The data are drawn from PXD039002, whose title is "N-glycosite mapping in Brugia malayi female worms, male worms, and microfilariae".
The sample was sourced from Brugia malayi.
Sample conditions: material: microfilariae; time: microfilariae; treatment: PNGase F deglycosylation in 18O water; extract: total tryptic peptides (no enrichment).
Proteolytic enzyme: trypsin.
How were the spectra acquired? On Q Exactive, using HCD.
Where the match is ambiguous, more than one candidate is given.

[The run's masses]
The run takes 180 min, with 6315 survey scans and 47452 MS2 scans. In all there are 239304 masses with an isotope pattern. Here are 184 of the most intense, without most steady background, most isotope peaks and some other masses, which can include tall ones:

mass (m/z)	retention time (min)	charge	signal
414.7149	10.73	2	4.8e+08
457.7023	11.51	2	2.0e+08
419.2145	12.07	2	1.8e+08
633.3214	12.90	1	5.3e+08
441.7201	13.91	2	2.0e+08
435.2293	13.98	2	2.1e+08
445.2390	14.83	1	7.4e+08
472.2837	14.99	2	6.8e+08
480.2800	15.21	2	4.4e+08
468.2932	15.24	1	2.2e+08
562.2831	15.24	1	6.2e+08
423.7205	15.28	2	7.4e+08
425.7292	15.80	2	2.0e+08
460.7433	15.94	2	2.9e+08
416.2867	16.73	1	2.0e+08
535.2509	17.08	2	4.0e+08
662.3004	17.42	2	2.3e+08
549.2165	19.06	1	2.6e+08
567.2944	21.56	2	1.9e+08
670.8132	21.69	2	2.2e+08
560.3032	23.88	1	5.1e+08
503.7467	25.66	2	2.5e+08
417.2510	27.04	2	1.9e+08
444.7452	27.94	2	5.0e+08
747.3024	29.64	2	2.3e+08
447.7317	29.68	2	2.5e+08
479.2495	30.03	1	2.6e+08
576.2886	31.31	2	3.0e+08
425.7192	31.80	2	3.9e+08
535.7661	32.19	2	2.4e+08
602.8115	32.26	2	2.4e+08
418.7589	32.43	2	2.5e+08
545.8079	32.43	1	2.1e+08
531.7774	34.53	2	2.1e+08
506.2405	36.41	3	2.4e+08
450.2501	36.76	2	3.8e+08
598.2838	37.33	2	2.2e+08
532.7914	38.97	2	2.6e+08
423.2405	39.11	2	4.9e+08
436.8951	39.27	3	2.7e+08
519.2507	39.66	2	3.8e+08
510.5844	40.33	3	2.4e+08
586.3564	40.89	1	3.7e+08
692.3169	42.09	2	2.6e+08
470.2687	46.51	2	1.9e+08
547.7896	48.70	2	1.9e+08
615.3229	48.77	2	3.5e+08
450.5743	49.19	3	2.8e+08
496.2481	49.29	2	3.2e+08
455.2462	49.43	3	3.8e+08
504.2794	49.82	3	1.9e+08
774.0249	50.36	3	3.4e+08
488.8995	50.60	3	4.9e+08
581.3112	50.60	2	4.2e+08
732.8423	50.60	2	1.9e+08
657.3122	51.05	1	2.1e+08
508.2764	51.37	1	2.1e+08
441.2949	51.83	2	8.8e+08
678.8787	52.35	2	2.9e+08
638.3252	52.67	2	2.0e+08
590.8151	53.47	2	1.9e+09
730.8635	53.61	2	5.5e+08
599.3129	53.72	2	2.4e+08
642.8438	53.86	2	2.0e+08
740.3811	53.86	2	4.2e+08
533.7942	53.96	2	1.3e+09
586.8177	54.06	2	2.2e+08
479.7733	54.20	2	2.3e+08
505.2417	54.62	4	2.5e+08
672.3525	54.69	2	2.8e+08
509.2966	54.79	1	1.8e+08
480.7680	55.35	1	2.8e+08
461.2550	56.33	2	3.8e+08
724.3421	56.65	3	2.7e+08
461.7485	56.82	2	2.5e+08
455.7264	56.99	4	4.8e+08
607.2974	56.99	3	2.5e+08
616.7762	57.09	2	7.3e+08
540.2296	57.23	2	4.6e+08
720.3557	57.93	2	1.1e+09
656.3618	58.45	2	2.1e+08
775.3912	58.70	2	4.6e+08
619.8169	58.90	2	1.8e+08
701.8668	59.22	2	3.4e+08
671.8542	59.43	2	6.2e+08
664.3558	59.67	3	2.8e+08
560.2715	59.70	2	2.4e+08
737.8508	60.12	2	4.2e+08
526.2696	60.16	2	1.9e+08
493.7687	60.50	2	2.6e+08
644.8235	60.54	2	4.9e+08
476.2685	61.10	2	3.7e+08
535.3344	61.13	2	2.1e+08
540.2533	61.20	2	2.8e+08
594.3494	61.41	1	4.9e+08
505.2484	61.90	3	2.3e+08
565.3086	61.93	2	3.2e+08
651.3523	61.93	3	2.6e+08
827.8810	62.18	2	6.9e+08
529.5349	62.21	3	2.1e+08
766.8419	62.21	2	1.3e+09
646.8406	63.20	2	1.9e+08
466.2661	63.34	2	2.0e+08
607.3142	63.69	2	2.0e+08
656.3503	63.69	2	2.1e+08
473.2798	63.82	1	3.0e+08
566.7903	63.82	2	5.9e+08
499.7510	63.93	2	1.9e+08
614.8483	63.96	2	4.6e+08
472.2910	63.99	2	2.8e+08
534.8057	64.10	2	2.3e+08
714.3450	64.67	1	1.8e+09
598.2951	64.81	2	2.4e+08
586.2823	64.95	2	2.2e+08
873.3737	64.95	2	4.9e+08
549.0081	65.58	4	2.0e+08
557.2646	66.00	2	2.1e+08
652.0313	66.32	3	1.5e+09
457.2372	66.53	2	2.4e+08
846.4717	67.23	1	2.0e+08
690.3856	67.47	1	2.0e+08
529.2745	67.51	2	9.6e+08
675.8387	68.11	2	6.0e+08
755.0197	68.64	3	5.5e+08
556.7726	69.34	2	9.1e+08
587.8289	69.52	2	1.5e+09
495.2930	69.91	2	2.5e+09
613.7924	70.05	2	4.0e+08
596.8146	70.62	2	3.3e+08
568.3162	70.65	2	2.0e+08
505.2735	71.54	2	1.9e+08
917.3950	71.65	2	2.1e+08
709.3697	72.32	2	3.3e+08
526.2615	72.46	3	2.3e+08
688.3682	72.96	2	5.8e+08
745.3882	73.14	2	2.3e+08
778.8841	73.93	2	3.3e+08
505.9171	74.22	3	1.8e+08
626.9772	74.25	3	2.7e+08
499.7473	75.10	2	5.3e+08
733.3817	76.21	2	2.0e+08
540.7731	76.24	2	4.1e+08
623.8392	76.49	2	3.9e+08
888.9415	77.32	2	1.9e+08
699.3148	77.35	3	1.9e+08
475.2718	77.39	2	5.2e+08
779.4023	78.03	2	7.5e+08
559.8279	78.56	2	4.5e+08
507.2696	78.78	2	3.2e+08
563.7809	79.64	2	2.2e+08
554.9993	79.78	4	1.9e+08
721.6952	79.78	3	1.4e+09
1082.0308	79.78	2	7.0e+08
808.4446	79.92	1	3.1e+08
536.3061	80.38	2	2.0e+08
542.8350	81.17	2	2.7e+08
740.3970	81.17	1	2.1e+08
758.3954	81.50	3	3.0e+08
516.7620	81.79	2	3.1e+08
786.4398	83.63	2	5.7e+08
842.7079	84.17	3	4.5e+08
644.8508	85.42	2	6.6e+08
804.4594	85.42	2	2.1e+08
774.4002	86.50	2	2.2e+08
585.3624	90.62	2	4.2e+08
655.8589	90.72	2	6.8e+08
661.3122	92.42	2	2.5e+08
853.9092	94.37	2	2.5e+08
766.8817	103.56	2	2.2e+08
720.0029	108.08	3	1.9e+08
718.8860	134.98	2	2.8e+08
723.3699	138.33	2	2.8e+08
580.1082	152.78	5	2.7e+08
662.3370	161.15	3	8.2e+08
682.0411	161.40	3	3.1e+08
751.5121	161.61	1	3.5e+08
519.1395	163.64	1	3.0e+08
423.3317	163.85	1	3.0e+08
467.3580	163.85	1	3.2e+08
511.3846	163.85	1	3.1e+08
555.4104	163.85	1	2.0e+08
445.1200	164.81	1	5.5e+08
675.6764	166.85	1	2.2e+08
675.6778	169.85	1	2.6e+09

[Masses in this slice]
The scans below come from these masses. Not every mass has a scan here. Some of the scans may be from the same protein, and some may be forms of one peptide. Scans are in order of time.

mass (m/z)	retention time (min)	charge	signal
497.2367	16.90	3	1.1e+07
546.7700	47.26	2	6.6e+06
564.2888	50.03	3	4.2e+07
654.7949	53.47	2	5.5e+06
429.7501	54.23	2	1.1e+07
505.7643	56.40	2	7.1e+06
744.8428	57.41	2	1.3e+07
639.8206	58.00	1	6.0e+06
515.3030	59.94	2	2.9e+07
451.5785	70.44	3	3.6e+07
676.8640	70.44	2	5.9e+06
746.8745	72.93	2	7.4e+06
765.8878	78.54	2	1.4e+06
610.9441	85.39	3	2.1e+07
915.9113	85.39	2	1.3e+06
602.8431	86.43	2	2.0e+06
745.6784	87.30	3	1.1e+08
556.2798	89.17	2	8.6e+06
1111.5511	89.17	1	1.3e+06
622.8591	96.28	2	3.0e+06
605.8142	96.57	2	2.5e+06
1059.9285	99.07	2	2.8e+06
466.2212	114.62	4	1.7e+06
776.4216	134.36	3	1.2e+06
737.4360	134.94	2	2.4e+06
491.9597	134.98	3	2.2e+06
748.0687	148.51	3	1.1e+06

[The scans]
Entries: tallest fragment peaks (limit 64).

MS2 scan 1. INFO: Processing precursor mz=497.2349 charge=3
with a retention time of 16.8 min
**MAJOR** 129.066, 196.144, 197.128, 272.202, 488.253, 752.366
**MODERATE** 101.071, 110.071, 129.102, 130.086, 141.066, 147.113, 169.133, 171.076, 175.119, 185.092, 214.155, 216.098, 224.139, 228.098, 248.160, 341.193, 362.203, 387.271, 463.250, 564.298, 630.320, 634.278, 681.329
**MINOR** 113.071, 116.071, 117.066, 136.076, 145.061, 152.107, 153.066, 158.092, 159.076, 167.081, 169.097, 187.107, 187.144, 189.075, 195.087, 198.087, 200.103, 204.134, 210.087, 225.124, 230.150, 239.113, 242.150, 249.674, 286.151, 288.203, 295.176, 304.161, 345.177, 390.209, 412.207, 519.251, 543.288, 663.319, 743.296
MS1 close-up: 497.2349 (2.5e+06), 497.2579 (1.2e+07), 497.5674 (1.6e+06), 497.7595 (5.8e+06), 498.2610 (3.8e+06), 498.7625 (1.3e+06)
What it could be:
  SGTGANTGDVSTTHGK (prob. 0.90)
Protein: Protein CASC3 (Bm9772, A0A4E9FJE8)
Identified fragments:
imm(H): 110.071
a2: 117.066
y1-H2O: 129.102
y1-NH3: 130.086
b2: 145.061
y1: 147.113
y2-NH3: 187.107
y2: 204.134
b3-H2O: 228.098
y3: 341.193
y5: 543.288
y6: 630.320
b9-H2O: 743.296

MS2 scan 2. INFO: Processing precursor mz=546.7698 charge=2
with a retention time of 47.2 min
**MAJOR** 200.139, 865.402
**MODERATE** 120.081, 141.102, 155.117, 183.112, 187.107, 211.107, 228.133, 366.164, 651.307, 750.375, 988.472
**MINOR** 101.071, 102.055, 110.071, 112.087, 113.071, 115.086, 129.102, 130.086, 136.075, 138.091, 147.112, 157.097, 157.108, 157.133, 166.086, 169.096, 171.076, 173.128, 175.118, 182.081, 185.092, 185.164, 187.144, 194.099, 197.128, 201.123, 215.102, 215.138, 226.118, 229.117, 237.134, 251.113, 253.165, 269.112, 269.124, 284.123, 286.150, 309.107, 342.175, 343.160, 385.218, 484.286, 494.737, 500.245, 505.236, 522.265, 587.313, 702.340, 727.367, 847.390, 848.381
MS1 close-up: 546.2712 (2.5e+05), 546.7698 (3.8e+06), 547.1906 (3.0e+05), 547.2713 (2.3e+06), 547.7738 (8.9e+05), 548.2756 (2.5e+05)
What it could be:
  NLDVERPSY (prob. 0.99)
Protein: Tubulin alpha chain (Bm2748, A0A4E9EU60)
Identified fragments:
imm(E): 102.055
imm(R-NH3): 112.087
imm(Y): 136.075
int. PS-CO: 157.097
y1: 182.081
int. PS: 185.092
int. DV-CO: 187.107
a2: 200.139
int. LD-CO: 201.123
b2-NH3: 211.107
int. DV: 215.102
b2: 228.133
int. LD: 229.117
y2: 269.112
int. ER: 286.150
b3: 343.160
y3: 366.164
int. VER: 385.218
int. DVER: 500.245
y4-NH3: 505.236
y4: 522.265
y5: 651.307
b6: 727.367
y6: 750.375
y7-H2O: 847.390
y7-NH3: 848.381
y7: 865.402

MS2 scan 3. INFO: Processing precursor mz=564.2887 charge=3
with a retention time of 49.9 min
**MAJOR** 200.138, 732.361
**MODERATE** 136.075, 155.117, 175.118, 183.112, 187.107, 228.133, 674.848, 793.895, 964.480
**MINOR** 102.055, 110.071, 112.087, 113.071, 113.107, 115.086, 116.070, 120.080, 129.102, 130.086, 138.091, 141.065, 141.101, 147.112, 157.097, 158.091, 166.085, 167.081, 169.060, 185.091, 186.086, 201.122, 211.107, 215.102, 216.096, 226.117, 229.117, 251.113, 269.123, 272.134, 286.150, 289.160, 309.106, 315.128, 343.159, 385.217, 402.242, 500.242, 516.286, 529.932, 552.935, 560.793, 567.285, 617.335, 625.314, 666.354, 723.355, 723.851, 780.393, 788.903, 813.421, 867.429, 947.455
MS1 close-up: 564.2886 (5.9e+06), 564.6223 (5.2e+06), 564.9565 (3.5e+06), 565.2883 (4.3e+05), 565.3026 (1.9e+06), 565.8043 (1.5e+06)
Against scan 2, this peptide measures about 598.32 Da heavier. Recurring here: that scan's b2 and b3. Shifted by that mass: scan 2's y1 to 780.393 (y6 here), y2 to 867.429 (y7 here), y3 to 964.480 (y8 here).
What it could be:
  NLDVERPSYTNLNR (prob. 0.99)
Protein: Tubulin alpha chain (Bm2748, A0A4E9EU60)
Identified fragments:
imm(E): 102.055
imm(R-NH3): 112.087
imm(Y): 136.075
int. PS-CO: 157.097
y1-NH3: 158.091
int. PS-H2O: 167.081
y1: 175.118
int. PS: 185.091
int. DV-CO: 187.107
a2: 200.138
int. LD-CO: 201.122
b2-NH3: 211.107
int. DV: 215.102
int. TN: 216.096
b2: 228.133
int. LD: 229.117
y2-NH3: 272.134
int. ER: 286.150
y2: 289.160
b3: 343.159
y3-NH3: 385.217
y3: 402.242
int. DVER: 500.242
y4: 516.286
y9²⁺: 560.793
y5: 617.335
y10²⁺: 625.314
y11²⁺: 674.848
y12-H2O²⁺: 723.355
y12-NH3²⁺: 723.851
y12²⁺: 732.361
y6: 780.393
y13²⁺: 788.903
y7: 867.429
y8-NH3: 947.455
y8: 964.480

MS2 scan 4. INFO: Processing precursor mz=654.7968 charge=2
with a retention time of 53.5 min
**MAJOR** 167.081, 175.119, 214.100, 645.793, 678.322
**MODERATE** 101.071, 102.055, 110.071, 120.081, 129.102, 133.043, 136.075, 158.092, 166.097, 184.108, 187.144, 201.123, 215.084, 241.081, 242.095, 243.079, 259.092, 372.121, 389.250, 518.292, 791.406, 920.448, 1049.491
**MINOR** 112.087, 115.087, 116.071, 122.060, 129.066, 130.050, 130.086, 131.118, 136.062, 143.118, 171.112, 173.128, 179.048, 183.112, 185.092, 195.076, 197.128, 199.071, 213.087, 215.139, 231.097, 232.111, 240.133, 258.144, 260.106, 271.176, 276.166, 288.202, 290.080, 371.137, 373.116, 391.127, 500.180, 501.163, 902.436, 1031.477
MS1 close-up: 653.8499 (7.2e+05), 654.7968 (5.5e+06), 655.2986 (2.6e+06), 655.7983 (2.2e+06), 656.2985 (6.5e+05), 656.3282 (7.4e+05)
What it could be:
  QMEELC[+57.0215]ETLR (prob. 0.99)
Protein: ATP-dependent DNA helicase (Bm4769, A0A1P6C2A9)
Identified fragments:
a1: 101.071
imm(E): 102.055
imm(R-NH3): 112.087
imm(C(cam)): 133.043
y1-NH3: 158.092
y1: 175.119
int. TL-CO: 187.144
int. TL-H2O: 197.128
int. ET-H2O: 213.087
int. TL: 215.139
int. ET: 231.097
a2: 232.111
int. EE-H2O: 241.081
b2-H2O: 242.095
b2-NH3: 243.079
int. EE: 259.092
b2: 260.106
y2-NH3: 271.176
y2: 288.202
int. C[+57.0215]E: 290.080
b3-H2O: 371.137
b3-NH3: 372.121
int. C[+57.0215]ET-H2O: 373.116
y3: 389.250
int. C[+57.0215]ET: 391.127
b4-H2O: 500.180
b4-NH3: 501.163
y4: 518.292
precursor-H2O²⁺: 645.793
y5: 678.322
y6: 791.406
y7-H2O: 902.436
y7: 920.448
y8-H2O: 1031.477
y8: 1049.491

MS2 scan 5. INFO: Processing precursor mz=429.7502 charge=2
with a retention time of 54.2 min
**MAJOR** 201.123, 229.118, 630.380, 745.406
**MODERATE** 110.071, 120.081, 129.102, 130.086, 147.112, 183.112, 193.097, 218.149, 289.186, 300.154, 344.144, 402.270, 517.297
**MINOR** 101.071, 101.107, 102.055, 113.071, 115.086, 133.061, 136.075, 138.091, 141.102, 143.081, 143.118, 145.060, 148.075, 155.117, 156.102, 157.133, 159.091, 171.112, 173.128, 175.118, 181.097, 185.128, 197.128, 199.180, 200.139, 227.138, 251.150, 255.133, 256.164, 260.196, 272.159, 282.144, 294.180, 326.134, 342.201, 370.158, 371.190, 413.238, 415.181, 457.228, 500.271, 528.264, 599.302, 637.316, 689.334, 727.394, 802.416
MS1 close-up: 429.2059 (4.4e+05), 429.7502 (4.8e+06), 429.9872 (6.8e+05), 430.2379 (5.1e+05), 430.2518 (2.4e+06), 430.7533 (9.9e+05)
What it could be:
  IDLDLAAK (prob. 0.99)
Protein: ATP-dependent DNA helicase (Bm4769, A0A1P6C2A9)
Identified fragments:
imm(K): 101.107
int. AA-CO: 115.086
y1-H2O: 129.102
y1-NH3: 130.086
int. AA: 143.081
y1: 147.112
int. LA-CO: 157.133
int. LA: 185.128
y2-H2O: 200.139
a2: 201.123
y2: 218.149
b2: 229.118
int. LAA: 256.164
y3-NH3: 272.159
y3: 289.186
int. DLA: 300.154
b3: 342.201
int. DLD: 344.144
int. DLAA: 371.190
y4: 402.270
int. LDLA: 413.238
b4: 457.228
y5-NH3: 500.271
y5: 517.297
y6: 630.380
y7-H2O: 727.394
y7: 745.406

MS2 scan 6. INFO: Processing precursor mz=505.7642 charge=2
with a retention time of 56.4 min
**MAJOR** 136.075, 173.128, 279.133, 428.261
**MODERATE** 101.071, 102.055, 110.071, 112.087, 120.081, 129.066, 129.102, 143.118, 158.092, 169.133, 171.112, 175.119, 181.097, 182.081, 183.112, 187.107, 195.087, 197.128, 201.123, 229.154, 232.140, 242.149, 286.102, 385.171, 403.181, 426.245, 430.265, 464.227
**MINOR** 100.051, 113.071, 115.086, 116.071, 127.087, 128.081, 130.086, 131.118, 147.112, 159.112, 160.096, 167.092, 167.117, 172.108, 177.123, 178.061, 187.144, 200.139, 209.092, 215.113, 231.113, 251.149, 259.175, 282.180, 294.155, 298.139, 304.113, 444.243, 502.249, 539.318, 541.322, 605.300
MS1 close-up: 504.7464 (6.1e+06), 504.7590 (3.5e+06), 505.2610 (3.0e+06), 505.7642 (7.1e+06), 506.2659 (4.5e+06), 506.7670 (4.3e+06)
What it could be: none found

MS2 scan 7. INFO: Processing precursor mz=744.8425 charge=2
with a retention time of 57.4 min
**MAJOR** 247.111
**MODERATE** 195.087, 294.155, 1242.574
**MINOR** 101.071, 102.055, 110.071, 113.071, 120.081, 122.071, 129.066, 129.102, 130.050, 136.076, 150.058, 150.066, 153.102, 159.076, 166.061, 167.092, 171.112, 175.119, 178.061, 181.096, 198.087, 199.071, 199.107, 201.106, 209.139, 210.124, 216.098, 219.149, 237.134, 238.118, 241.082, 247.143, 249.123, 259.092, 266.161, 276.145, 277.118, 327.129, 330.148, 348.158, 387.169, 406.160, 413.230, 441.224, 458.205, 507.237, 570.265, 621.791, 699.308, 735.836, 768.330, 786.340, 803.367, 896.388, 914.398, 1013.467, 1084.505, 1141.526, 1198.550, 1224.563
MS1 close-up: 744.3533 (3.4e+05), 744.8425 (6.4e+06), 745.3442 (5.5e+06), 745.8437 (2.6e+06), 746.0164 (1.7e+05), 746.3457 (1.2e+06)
What it could be: none found

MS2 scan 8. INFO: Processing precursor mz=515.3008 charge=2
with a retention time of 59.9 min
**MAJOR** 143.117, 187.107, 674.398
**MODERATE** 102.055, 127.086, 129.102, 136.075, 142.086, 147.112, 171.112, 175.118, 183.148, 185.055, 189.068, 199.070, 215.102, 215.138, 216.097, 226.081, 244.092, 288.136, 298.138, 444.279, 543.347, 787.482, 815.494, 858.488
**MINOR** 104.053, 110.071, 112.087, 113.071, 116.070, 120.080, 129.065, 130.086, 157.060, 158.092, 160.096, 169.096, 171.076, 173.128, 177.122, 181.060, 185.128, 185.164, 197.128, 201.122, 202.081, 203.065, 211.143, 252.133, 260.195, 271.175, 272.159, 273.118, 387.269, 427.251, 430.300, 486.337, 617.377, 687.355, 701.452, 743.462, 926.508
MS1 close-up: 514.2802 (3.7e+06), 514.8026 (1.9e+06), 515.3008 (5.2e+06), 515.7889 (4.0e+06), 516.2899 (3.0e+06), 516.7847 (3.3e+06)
What it could be:
  DVNSAIAVIK (prob. 0.99)
Protein: a variant or close relative of Tubulin alpha chain (Bm2748, A0A4E9EU60)
Identified fragments:
y1-H2O: 129.102
y1-NH3: 130.086
y1: 147.112
a2: 187.107
b2: 215.102
y2: 260.195
y4: 430.300
y7: 701.452
y8: 815.494
Another precursor seems to contribute: NEIGMVVIR/2 at m/z 515.79, with y1 175.118, b2 244.092, y3 387.269, y4 486.337, y5 617.377, y6 674.398, y7 787.482

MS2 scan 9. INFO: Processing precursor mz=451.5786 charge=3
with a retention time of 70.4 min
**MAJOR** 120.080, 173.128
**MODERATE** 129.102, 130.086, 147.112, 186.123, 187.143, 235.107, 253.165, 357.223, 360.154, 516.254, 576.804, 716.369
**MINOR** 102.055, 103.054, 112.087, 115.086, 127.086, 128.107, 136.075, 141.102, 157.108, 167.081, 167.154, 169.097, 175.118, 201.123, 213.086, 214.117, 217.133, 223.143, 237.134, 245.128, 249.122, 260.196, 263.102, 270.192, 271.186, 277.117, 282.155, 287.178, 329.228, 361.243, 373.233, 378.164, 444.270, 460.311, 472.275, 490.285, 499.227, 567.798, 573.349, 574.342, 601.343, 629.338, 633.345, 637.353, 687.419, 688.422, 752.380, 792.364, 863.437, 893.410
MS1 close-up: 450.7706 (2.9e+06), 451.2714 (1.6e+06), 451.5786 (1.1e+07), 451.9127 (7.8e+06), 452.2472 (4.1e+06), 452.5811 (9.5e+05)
What it could be:
  SIRPFDFETIK (prob. 0.99)
Protein: Pyruvate dehydrogenase E1 component subunit beta (A0A8L7TKC5)
Identified fragments:
imm(E): 102.055
imm(R-NH3): 112.087
imm(F): 120.080
y1-H2O: 129.102
y1-NH3: 130.086
y1: 147.112
a2: 173.128
b2: 201.123
int. PF-CO: 217.133
int. FD-CO: 235.107
y4-NH3²⁺: 237.134
int. PF: 245.128
int. FE-CO: 249.122
y2: 260.196
int. FD: 263.102
int. IR: 270.192
int. FE: 277.117
a3: 329.228
b3: 357.223
int. PFD: 360.154
y3: 361.243
int. FET: 378.164
y4-H2O: 472.275
y4: 490.285
int. RPFD: 516.254
y9-H2O²⁺: 567.798
a5: 573.349
y9²⁺: 576.804
b5: 601.343
y10²⁺: 633.345
y5: 637.353
b6: 716.369
y6: 752.380
b7: 863.437

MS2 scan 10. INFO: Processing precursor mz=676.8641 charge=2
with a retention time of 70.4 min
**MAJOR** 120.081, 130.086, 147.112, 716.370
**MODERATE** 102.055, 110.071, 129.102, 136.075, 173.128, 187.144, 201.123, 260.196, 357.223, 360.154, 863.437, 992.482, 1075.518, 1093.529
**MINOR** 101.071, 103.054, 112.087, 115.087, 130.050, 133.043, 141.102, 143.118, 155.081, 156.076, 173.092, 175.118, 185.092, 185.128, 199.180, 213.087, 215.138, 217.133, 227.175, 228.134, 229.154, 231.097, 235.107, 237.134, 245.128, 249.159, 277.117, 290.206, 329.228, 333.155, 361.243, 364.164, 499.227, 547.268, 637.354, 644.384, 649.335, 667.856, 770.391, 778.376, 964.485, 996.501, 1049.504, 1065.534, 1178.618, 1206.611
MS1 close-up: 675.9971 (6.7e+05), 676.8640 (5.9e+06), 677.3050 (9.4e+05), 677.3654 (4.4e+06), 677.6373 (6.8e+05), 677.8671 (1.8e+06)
Same neutral mass as scan 9, at another charge and at about the same time. Recurring here: scan 9's b2, b3, b6, b7, y1, y2, y3 and y5.
What it could be:
  SIRPFDFETIK (prob. 0.99)
Protein: Pyruvate dehydrogenase E1 component subunit beta (A0A8L7TKC5)
Identified fragments:
imm(E): 102.055
imm(R-NH3): 112.087
imm(F): 120.081
y1-H2O: 129.102
y1-NH3: 130.086
y1: 147.112
a2: 173.128
int. TI-CO: 187.144
b2: 201.123
int. ET-H2O: 213.087
int. TI: 215.138
int. PF-CO: 217.133
int. ET: 231.097
int. PF: 245.128
y2: 260.196
int. FE: 277.117
a3: 329.228
b3: 357.223
int. PFD: 360.154
y3: 361.243
b9²⁺: 547.268
y5: 637.354
precursor-H2O²⁺: 667.856
b6: 716.370
b7: 863.437
a8: 964.485
b8: 992.482
y8: 996.501
a9: 1065.534
b9-H2O: 1075.518
b9: 1093.529
a10: 1178.618
b10: 1206.611

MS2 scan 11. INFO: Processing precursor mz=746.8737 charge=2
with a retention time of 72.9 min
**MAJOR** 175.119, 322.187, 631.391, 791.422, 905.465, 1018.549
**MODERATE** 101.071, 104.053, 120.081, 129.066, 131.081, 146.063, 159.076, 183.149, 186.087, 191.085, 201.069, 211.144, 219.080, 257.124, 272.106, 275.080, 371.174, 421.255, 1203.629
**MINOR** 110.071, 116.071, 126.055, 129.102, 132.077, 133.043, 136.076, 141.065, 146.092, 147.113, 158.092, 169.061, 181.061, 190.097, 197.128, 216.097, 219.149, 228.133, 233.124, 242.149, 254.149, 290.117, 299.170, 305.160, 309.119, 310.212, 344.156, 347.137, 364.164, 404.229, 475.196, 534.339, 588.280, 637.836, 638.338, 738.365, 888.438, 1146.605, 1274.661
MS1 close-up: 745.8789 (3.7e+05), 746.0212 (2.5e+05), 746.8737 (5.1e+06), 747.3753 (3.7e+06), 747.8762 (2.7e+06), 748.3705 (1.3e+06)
What it could be:
  MSAGQLNC[+57.0215]PIVFR (prob. 0.99)
Protein: Pyruvate dehydrogenase E1 component subunit beta (A0A8L7TKC5)
Identified fragments:
imm(Q): 101.071
imm(M): 104.053
imm(F): 120.081
int. AG: 129.066
int. SA-CO: 131.081
imm(C(cam)): 133.043
int. SA-H2O: 141.065
y1-NH3: 158.092
int. SA: 159.076
y1: 175.119
int. PI-CO: 183.149
int. GQ: 186.087
a2: 191.085
b2-H2O: 201.069
int. PI: 211.144
int. SAG: 216.097
b2: 219.080
int. LN: 228.133
int. QL: 242.149
int. AGQ: 257.124
b3-H2O: 272.106
int. NC[+57.0215]: 275.080
b3: 290.117
int. GQL: 299.170
y2-NH3: 305.160
int. PIV: 310.212
y2: 322.187
int. SAGQ: 344.156
b4: 347.137
int. C[+57.0215]PI: 371.174
y3-NH3: 404.229
y3: 421.255
b5: 475.196
y4: 534.339
b6: 588.280
y5: 631.391
y11²⁺: 637.836
y11²⁺ M+1: 638.338
precursor-NH3²⁺: 738.365
y6: 791.422
y7-NH3: 888.438
y7: 905.465
y8: 1018.549
y9: 1146.605
y10: 1203.629
y11: 1274.661

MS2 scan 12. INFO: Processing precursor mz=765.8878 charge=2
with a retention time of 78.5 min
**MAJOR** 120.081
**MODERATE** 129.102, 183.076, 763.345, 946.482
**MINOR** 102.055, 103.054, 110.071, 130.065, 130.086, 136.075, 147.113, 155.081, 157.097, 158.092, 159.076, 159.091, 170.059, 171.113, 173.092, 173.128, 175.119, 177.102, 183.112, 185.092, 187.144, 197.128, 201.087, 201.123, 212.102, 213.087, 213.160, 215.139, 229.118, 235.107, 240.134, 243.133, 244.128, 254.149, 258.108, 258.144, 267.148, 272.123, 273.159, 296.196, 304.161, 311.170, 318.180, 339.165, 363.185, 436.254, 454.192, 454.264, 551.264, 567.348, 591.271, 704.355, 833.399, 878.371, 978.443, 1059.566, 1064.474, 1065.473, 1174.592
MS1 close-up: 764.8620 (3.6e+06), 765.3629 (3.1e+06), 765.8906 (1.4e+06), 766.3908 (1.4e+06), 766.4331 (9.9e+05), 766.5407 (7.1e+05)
What it could be:
  EAGVDIIELSAEER (prob. 0.99)
Protein: ATP-dependent DNA helicase (Bm4769, A0A1P6C2A9)
Identified fragments:
a1: 102.055
y1-NH3: 158.092
a2: 173.092
y1: 175.119
b2-H2O: 183.076
b2: 201.087
b3: 258.108
int. GVD: 272.123
y2: 304.161
b4-H2O: 339.165
b5-H2O: 454.192
y5: 591.271
y6: 704.355
y7: 833.399
y8: 946.482
y9: 1059.566
y10: 1174.592

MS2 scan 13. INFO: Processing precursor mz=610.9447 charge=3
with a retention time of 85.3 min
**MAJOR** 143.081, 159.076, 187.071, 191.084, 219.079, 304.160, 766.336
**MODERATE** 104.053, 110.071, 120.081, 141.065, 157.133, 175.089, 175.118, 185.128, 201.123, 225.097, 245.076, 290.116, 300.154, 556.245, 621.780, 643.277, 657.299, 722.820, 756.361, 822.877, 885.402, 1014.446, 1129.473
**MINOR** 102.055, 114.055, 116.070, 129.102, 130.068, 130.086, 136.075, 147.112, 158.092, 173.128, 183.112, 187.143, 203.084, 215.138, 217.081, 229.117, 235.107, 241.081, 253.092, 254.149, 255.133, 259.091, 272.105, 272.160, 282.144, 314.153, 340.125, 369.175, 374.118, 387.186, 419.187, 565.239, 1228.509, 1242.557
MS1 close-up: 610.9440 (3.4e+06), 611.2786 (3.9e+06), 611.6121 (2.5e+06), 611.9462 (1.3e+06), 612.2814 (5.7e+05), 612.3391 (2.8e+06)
What it could be:
  DALSMALDEELSHDER (prob. 0.99)
Protein: Pyruvate dehydrogenase E1 component subunit beta (A0A8L7TKC5)
Identified fragments:
imm(E): 102.055
imm(M): 104.053
imm(H): 110.071
int. AL-CO: 157.133
y1-NH3: 158.092
a2: 159.076
int. LS-CO: 173.128
int. MA-CO: 175.089
y1: 175.118
int. LS-H2O: 183.112
int. AL: 185.128
b2: 187.071
int. SM-CO: 191.084
int. LS: 201.123
int. MA: 203.084
int. DE-CO: 217.081
int. SM: 219.079
int. SH: 225.097
int. LD: 229.117
int. EE-H2O: 241.081
int. DE: 245.076
int. HD: 253.092
int. EE: 259.091
int. SMA-H2O: 272.105
a3: 272.160
b3-H2O: 282.144
int. SMA: 290.116
b3: 300.154
y2: 304.160
int. SHD: 340.125
b4-H2O: 369.175
int. DEE: 374.118
b4: 387.186
y3: 419.187
y4: 556.245
y9²⁺: 565.239
y10²⁺: 621.780
y5: 643.277
y11²⁺: 657.299
y12²⁺: 722.820
y6: 756.361
y13²⁺: 766.336
y14²⁺: 822.877
y7: 885.402
y8: 1014.446
y9: 1129.473
y10: 1242.557

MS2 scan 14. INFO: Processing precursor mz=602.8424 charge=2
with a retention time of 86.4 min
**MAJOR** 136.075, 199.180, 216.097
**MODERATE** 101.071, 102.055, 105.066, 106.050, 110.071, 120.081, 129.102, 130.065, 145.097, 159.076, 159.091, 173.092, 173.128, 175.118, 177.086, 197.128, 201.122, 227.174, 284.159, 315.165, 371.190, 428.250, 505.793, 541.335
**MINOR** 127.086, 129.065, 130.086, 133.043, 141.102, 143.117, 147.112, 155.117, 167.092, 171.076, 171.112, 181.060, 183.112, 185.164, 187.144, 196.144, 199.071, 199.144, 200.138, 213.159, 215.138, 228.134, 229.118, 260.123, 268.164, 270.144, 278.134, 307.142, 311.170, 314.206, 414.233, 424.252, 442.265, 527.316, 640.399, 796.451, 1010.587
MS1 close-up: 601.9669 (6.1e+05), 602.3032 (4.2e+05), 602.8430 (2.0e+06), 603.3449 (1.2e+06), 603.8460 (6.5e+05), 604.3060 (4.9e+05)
What it could be:
  LISQVVSSITAS (prob. 0.99)
Protein: Tubulin alpha chain (Bm2748, A0A4E9EU60)
Identified fragments:
imm(Q): 101.071
y1: 106.050
y2-H2O: 159.076
y2: 177.086
a2: 199.180
b2: 227.174
y3-H2O: 260.123
y3: 278.134
b3: 314.206
int. SQV: 315.165
int. SQVV: 414.233
b4-H2O: 424.252
int. ISQV: 428.250
b4: 442.265
b5: 541.335
b6: 640.399
b8-H2O: 796.451
b10-H2O: 1010.587

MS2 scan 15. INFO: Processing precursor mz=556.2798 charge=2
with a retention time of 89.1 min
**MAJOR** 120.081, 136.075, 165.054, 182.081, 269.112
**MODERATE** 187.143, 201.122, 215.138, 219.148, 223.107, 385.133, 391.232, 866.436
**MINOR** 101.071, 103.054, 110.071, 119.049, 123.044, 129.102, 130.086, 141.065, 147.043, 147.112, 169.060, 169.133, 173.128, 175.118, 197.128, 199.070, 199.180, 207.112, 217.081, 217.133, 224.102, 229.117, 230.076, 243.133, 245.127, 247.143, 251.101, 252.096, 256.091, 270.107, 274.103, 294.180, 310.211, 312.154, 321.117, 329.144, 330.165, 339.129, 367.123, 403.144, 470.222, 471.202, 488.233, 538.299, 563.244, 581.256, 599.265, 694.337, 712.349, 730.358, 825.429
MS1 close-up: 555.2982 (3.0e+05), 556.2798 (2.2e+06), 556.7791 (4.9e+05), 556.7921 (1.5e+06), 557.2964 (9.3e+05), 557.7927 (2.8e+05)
What it could be:
  EGTDITLISY (prob. 0.90)
Protein: Pyruvate dehydrogenase E1 component subunit beta (A0A8L7TKC5)
Identified fragments:
imm(Y): 136.075
b2-H2O: 169.060
y1: 182.081
y2-H2O: 251.101
int. GTD-H2O: 256.091
y2: 269.112
b3-H2O: 270.107
int. GTD: 274.103
int. TDI-H2O: 312.154
int. TDI: 330.165
b4-H2O: 385.133
b4: 403.144
b6-H2O: 599.265
b7-H2O: 712.349
b7: 730.358
b8-H2O: 825.429

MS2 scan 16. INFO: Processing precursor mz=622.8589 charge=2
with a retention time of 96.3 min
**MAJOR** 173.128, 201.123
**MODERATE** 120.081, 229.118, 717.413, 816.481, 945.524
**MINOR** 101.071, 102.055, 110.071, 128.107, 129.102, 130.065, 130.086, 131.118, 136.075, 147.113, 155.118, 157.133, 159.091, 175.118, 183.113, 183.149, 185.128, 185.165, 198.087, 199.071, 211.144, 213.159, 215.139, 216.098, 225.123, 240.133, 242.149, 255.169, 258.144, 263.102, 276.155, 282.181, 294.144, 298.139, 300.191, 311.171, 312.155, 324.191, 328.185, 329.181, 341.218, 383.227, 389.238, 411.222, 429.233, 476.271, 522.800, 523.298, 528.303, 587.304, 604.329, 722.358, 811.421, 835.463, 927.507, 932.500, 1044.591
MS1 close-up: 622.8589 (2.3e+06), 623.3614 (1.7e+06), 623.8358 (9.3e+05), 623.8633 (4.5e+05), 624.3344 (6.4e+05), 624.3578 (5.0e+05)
What it could be:
  SLVEVLQSIEK (prob. 0.99)
Protein: Bm8690 (Bm8690, A0A4E9F1W7)
Identified fragments:
imm(Q): 101.071
imm(E): 102.055
y1-H2O: 129.102
y1-NH3: 130.086
y1: 147.113
a2: 173.128
b2-H2O: 183.113
int. LV-CO: 185.165
int. QS-H2O: 198.087
b2: 201.123
int. LV: 213.159
int. QS: 216.098
int. VE: 229.118
int. LQ: 242.149
y2-H2O: 258.144
y2: 276.155
b3-H2O: 282.181
b3: 300.191
int. LQS-H2O: 311.171
int. VEV: 328.185
int. LQS: 329.181
int. VLQ: 341.218
y3: 389.238
b4-H2O: 411.222
b4: 429.233
y4: 476.271
y9²⁺: 522.800
y9²⁺ M+1: 523.298
b5: 528.303
y5-NH3: 587.304
y5: 604.329
y6: 717.413
y7: 816.481
y8-H2O: 927.507
y8: 945.524
y9: 1044.591

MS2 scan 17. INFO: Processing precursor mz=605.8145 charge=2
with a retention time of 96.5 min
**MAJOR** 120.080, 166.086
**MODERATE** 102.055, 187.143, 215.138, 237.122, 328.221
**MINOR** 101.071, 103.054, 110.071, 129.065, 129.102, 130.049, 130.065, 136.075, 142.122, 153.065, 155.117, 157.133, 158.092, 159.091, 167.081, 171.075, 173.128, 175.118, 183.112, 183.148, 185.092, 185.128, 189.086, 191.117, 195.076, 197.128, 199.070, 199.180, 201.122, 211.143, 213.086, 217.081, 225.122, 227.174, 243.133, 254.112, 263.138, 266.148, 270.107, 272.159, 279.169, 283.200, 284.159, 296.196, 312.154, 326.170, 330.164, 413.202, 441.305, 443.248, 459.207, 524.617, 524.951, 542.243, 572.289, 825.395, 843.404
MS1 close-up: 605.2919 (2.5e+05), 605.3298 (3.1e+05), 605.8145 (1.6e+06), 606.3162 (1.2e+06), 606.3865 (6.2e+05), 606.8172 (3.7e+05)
What it could be: unassigned

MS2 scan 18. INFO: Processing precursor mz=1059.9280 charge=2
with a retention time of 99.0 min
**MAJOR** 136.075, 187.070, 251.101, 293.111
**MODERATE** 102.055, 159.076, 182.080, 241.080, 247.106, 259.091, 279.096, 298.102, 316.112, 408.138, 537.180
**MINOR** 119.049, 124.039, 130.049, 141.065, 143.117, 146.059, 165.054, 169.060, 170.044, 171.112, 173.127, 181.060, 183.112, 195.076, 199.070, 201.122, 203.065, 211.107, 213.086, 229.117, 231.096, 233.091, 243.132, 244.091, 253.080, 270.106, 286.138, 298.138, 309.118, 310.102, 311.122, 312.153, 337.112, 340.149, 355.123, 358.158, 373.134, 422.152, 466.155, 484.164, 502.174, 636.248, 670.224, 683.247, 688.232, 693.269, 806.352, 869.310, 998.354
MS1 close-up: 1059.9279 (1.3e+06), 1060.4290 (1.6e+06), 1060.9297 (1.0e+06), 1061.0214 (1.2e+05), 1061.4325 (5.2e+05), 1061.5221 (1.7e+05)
What it could be:
  DYEEVGIDSLEGEGEGEEY (prob. 0.99)
Protein: Tubulin alpha chain (Bm2748, A0A4E9EU60)
Identified fragments:
imm(E): 102.055
imm(Y): 136.075
int. GI-CO: 143.117
int. EG-CO: 159.076
int. EG-H2O: 169.060
int. GI: 171.112
int. SL-CO: 173.127
y1: 182.080
int. SL-H2O: 183.112
int. EG: 187.070
int. SL: 201.122
int. DS: 203.065
int. EV-H2O: 211.107
int. EV: 229.117
int. EE-CO: 231.096
int. EE-H2O: 241.080
int. LE: 243.132
int. GEG: 244.091
a2: 251.101
int. EE: 259.091
b2: 279.096
int. EVG: 286.138
y2-H2O: 293.111
int. EGE-H2O: 298.102
y2: 311.122
int. EGE: 316.112
int. EEV-H2O: 340.149
int. EEV: 358.158
int. EGEG: 373.134
b3: 408.138
y3-H2O: 422.152
b4: 537.180
b5: 636.248
y6: 683.247
b6: 693.269
b7: 806.352
y8: 869.310
y9: 998.354

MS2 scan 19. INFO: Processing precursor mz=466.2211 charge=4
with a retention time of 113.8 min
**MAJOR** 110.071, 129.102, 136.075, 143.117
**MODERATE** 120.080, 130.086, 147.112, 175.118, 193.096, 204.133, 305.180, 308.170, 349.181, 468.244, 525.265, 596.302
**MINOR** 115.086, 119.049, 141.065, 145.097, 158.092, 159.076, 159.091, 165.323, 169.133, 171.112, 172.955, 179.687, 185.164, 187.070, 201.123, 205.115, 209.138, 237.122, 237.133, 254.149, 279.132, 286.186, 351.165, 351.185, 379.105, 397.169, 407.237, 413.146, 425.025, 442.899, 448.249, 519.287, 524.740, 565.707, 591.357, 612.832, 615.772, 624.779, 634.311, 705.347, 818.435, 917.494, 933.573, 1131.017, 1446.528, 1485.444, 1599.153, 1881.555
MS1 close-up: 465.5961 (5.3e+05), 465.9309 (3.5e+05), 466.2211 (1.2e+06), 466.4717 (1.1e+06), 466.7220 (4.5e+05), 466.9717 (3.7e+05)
What it could be: unidentified

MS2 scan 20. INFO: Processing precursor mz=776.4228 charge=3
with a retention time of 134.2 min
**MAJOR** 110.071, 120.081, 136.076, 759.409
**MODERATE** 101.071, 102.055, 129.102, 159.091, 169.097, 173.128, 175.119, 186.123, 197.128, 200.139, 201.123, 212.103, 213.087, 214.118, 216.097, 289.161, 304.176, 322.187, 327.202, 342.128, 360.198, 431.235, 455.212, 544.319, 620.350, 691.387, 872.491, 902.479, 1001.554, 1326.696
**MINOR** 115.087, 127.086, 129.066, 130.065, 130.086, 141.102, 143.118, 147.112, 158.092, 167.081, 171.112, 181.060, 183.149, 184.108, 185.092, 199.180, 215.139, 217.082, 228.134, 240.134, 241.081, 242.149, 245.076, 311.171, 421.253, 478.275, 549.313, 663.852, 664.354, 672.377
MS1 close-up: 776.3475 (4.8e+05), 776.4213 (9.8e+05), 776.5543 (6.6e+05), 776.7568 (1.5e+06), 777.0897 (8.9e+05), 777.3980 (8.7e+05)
What it could be:
  AIHVGAAAPNVPDELLSQLAAGGR (prob. 0.99)
Protein: Protein-L-isoaspartate(D-aspartate) O-methyltransferase (Bma-pcm-1.2, A0A0H5S939)
Identified fragments:
imm(Q): 101.071
imm(E): 102.055
imm(H): 110.071
y1-NH3: 158.092
y1: 175.119
int. AAA: 214.118
int. VGA: 228.134
int. AAP: 240.134
y3: 289.161
b3-H2O: 304.176
int. PNV: 311.171
b3: 322.187
int. PDE: 342.128
y4: 360.198
b4: 421.253
y5: 431.235
int. PDEL: 455.212
b5: 478.275
y6: 544.319
b6: 549.313
b7: 620.350
y13²⁺: 663.852
y13²⁺ M+1: 664.354
y7: 672.377
b8: 691.387
y8: 759.409
y9: 872.491
b10: 902.479
b11: 1001.554
y13: 1326.696

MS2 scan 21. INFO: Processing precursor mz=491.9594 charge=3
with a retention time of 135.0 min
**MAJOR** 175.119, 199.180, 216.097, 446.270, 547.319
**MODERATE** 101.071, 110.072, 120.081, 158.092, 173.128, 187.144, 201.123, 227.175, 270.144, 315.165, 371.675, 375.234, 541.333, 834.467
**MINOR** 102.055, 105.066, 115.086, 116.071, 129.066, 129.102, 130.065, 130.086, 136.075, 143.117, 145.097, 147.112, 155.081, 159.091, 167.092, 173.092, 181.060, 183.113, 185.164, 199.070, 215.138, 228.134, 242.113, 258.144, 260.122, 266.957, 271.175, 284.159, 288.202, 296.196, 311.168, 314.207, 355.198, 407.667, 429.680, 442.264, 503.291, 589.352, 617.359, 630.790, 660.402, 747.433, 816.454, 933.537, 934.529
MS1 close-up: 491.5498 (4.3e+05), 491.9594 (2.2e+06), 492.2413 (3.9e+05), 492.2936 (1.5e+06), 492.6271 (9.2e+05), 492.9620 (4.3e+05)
Relative to scan 14, this peptide measures about 269.19 Da heavier. The peaks in common include that scan's b2, b3, b4 and b5. Shifted by that mass: scan 14's y1 to 375.234 (y3 here), y2 to 446.270 (y4 here), y3 to 547.319 (y5 here).
What it could be:
  LISQVVSSITASLR (prob. 0.99)
Protein: Tubulin alpha chain (Bm2748, A0A4E9EU60)
Identified fragments:
imm(Q): 101.071
int. TA-CO: 145.097
int. TA-H2O: 155.081
y1-NH3: 158.092
int. TA: 173.092
int. IS-CO: 173.128
y1: 175.119
int. IS-H2O: 183.113
int. IT-CO: 187.144
a2: 199.180
int. IS: 201.123
int. IT: 215.138
int. SQ: 216.097
b2: 227.175
int. QV: 228.134
int. TAS-H2O: 242.113
int. TAS: 260.122
y2-NH3: 271.175
y2: 288.202
b3-H2O: 296.196
b3: 314.207
int. SQV: 315.165
y3: 375.234
b4: 442.264
y4: 446.270
b5: 541.333
y5: 547.319
y6: 660.402
y7: 747.433
y8-H2O: 816.454
y8: 834.467
y9: 933.537

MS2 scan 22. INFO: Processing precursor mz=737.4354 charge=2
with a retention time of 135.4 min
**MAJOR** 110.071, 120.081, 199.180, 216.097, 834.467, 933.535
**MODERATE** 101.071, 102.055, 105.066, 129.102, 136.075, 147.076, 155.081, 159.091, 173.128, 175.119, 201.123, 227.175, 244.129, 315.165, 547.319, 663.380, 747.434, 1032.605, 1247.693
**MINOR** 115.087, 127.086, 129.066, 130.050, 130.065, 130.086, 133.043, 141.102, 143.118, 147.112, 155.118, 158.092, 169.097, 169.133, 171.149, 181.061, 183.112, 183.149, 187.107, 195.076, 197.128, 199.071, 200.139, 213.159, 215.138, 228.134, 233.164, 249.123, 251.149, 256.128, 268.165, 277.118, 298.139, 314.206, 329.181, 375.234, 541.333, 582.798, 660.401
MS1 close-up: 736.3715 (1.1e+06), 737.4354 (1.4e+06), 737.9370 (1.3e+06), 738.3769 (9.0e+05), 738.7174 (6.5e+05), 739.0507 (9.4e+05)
Same neutral mass as scan 21, in a different charge state and at about the same time. Shared peaks include scan 21's b5, y1, y3, y5, y6, y7, y8 and y9.
What it could be:
  LISQVVSSITASLR (prob. 0.99)
Protein: Tubulin alpha chain (Bm2748, A0A4E9EU60)
Identified fragments:
imm(Q): 101.071
y1-NH3: 158.092
y1: 175.119
a2: 199.180
b2: 227.175
b3: 314.206
int. SQV: 315.165
int. ISQ: 329.181
y3: 375.234
b5: 541.333
y5: 547.319
y6: 660.401
y7: 747.434
y8: 834.467
y9: 933.535
y10: 1032.605
y12: 1247.693

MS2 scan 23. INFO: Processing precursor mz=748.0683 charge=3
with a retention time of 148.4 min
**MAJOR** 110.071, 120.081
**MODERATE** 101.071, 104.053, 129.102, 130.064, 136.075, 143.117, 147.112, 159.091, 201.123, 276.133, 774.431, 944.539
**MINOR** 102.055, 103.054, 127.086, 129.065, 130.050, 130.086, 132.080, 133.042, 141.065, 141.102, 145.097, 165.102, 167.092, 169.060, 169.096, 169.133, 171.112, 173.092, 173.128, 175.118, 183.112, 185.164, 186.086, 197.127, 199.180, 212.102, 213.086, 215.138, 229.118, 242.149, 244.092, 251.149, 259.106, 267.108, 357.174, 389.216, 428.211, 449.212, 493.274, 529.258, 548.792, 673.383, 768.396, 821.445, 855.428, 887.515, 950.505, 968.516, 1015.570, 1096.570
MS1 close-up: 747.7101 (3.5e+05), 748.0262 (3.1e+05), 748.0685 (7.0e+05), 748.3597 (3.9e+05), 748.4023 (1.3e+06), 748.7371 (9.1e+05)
What it could be:
  FQILHESLQMAGITANELVK (prob. 0.99)
Protein: ATP-dependent DNA helicase (Bm4769, A0A1P6C2A9)
Identified fragments:
imm(Q): 101.071
imm(E): 102.055
imm(M): 104.053
imm(H): 110.071
imm(F): 120.081
int. AG: 129.065
y1-H2O: 129.102
y1-NH3: 130.086
int. GI-CO: 143.117
int. TA-CO: 145.097
y1: 147.112
int. GI: 171.112
int. TA: 173.092
int. SL-CO: 173.128
int. SL-H2O: 183.112
int. AN: 186.086
int. IT-H2O: 197.127
int. SL: 201.123
int. IT: 215.138
int. QI: 242.149
int. NE: 244.092
int. LH: 251.149
b2-NH3: 259.106
int. HE: 267.108
b2: 276.133
int. NEL: 357.174
b3: 389.216
int. ANEL: 428.211
int. ILHE: 493.274
b9²⁺: 548.792
y6: 673.383
b6: 768.396
y7: 774.431
b7: 855.428
y8: 887.515
y9: 944.539
b8-H2O: 950.505
b8: 968.516
y10: 1015.570
b9: 1096.570

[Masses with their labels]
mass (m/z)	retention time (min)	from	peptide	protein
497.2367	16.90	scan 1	SGTGANTGDVSTTHGK	Protein CASC3 (A0A4E9FJE8)
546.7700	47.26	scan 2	NLDVERPSY	Tubulin alpha chain (A0A4E9EU60)
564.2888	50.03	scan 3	NLDVERPSYTNLNR	Tubulin alpha chain (A0A4E9EU60)
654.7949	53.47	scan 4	QMEELC[+57.0215]ETLR	ATP-dependent DNA helicase (A0A1P6C2A9)
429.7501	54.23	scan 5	IDLDLAAK	ATP-dependent DNA helicase (A0A1P6C2A9)
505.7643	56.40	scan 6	unassigned	-
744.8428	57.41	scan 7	unassigned	-
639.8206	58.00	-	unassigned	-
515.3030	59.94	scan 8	DVNSAIAVIK	a variant or close relative of Tubulin alpha chain (A0A4E9EU60)
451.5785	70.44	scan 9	SIRPFDFETIK	Pyruvate dehydrogenase E1 component subunit beta (A0A8L7TKC5)
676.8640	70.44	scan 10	SIRPFDFETIK	Pyruvate dehydrogenase E1 component subunit beta (A0A8L7TKC5)
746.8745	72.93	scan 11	MSAGQLNC[+57.0215]PIVFR	Pyruvate dehydrogenase E1 component subunit beta (A0A8L7TKC5)
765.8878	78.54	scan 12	EAGVDIIELSAEER	ATP-dependent DNA helicase (A0A1P6C2A9)
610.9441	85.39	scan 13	DALSMALDEELSHDER	Pyruvate dehydrogenase E1 component subunit beta (A0A8L7TKC5)
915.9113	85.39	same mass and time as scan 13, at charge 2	DALSMALDEELSHDER	Pyruvate dehydrogenase E1 component subunit beta (A0A8L7TKC5)
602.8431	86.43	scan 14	LISQVVSSITAS	Tubulin alpha chain (A0A4E9EU60)
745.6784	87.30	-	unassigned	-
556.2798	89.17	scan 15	EGTDITLISY	Pyruvate dehydrogenase E1 component subunit beta (A0A8L7TKC5)
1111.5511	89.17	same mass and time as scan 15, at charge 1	EGTDITLISY	Pyruvate dehydrogenase E1 component subunit beta (A0A8L7TKC5)
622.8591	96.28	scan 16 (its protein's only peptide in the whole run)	SLVEVLQSIEK	Bm8690 (A0A4E9F1W7) (rests on one peptide)
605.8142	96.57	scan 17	unassigned	-
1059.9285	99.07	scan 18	DYEEVGIDSLEGEGEGEEY	Tubulin alpha chain (A0A4E9EU60)
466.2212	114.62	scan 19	unassigned	-
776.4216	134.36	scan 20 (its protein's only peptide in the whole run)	AIHVGAAAPNVPDELLSQLAAGGR	Bma-pcm-1.2 (rests on one peptide)
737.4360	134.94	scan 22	LISQVVSSITASLR	Tubulin alpha chain (A0A4E9EU60)
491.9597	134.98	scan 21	LISQVVSSITASLR	Tubulin alpha chain (A0A4E9EU60)
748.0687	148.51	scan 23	FQILHESLQMAGITANELVK	ATP-dependent DNA helicase (A0A1P6C2A9)

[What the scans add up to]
- Scans 2, 3, 8, 14, 18, 21 and 22: 6 peptides of Tubulin alpha chain (Bm2748, A0A4E9EU60) or of its close relatives.
- Scans 4, 5, 12 and 23: 4 peptides of ATP-dependent DNA helicase (Bm4769, A0A1P6C2A9). These scans cover residues 634-665 and 840-859 of its 881 residues.
- Scans 9, 10, 11, 13 and 15: 4 peptides of Pyruvate dehydrogenase E1 component subunit beta (A0A8L7TKC5). These scans cover residues 34-49, 130-142, 230-239 and 267-277 of its 356 residues.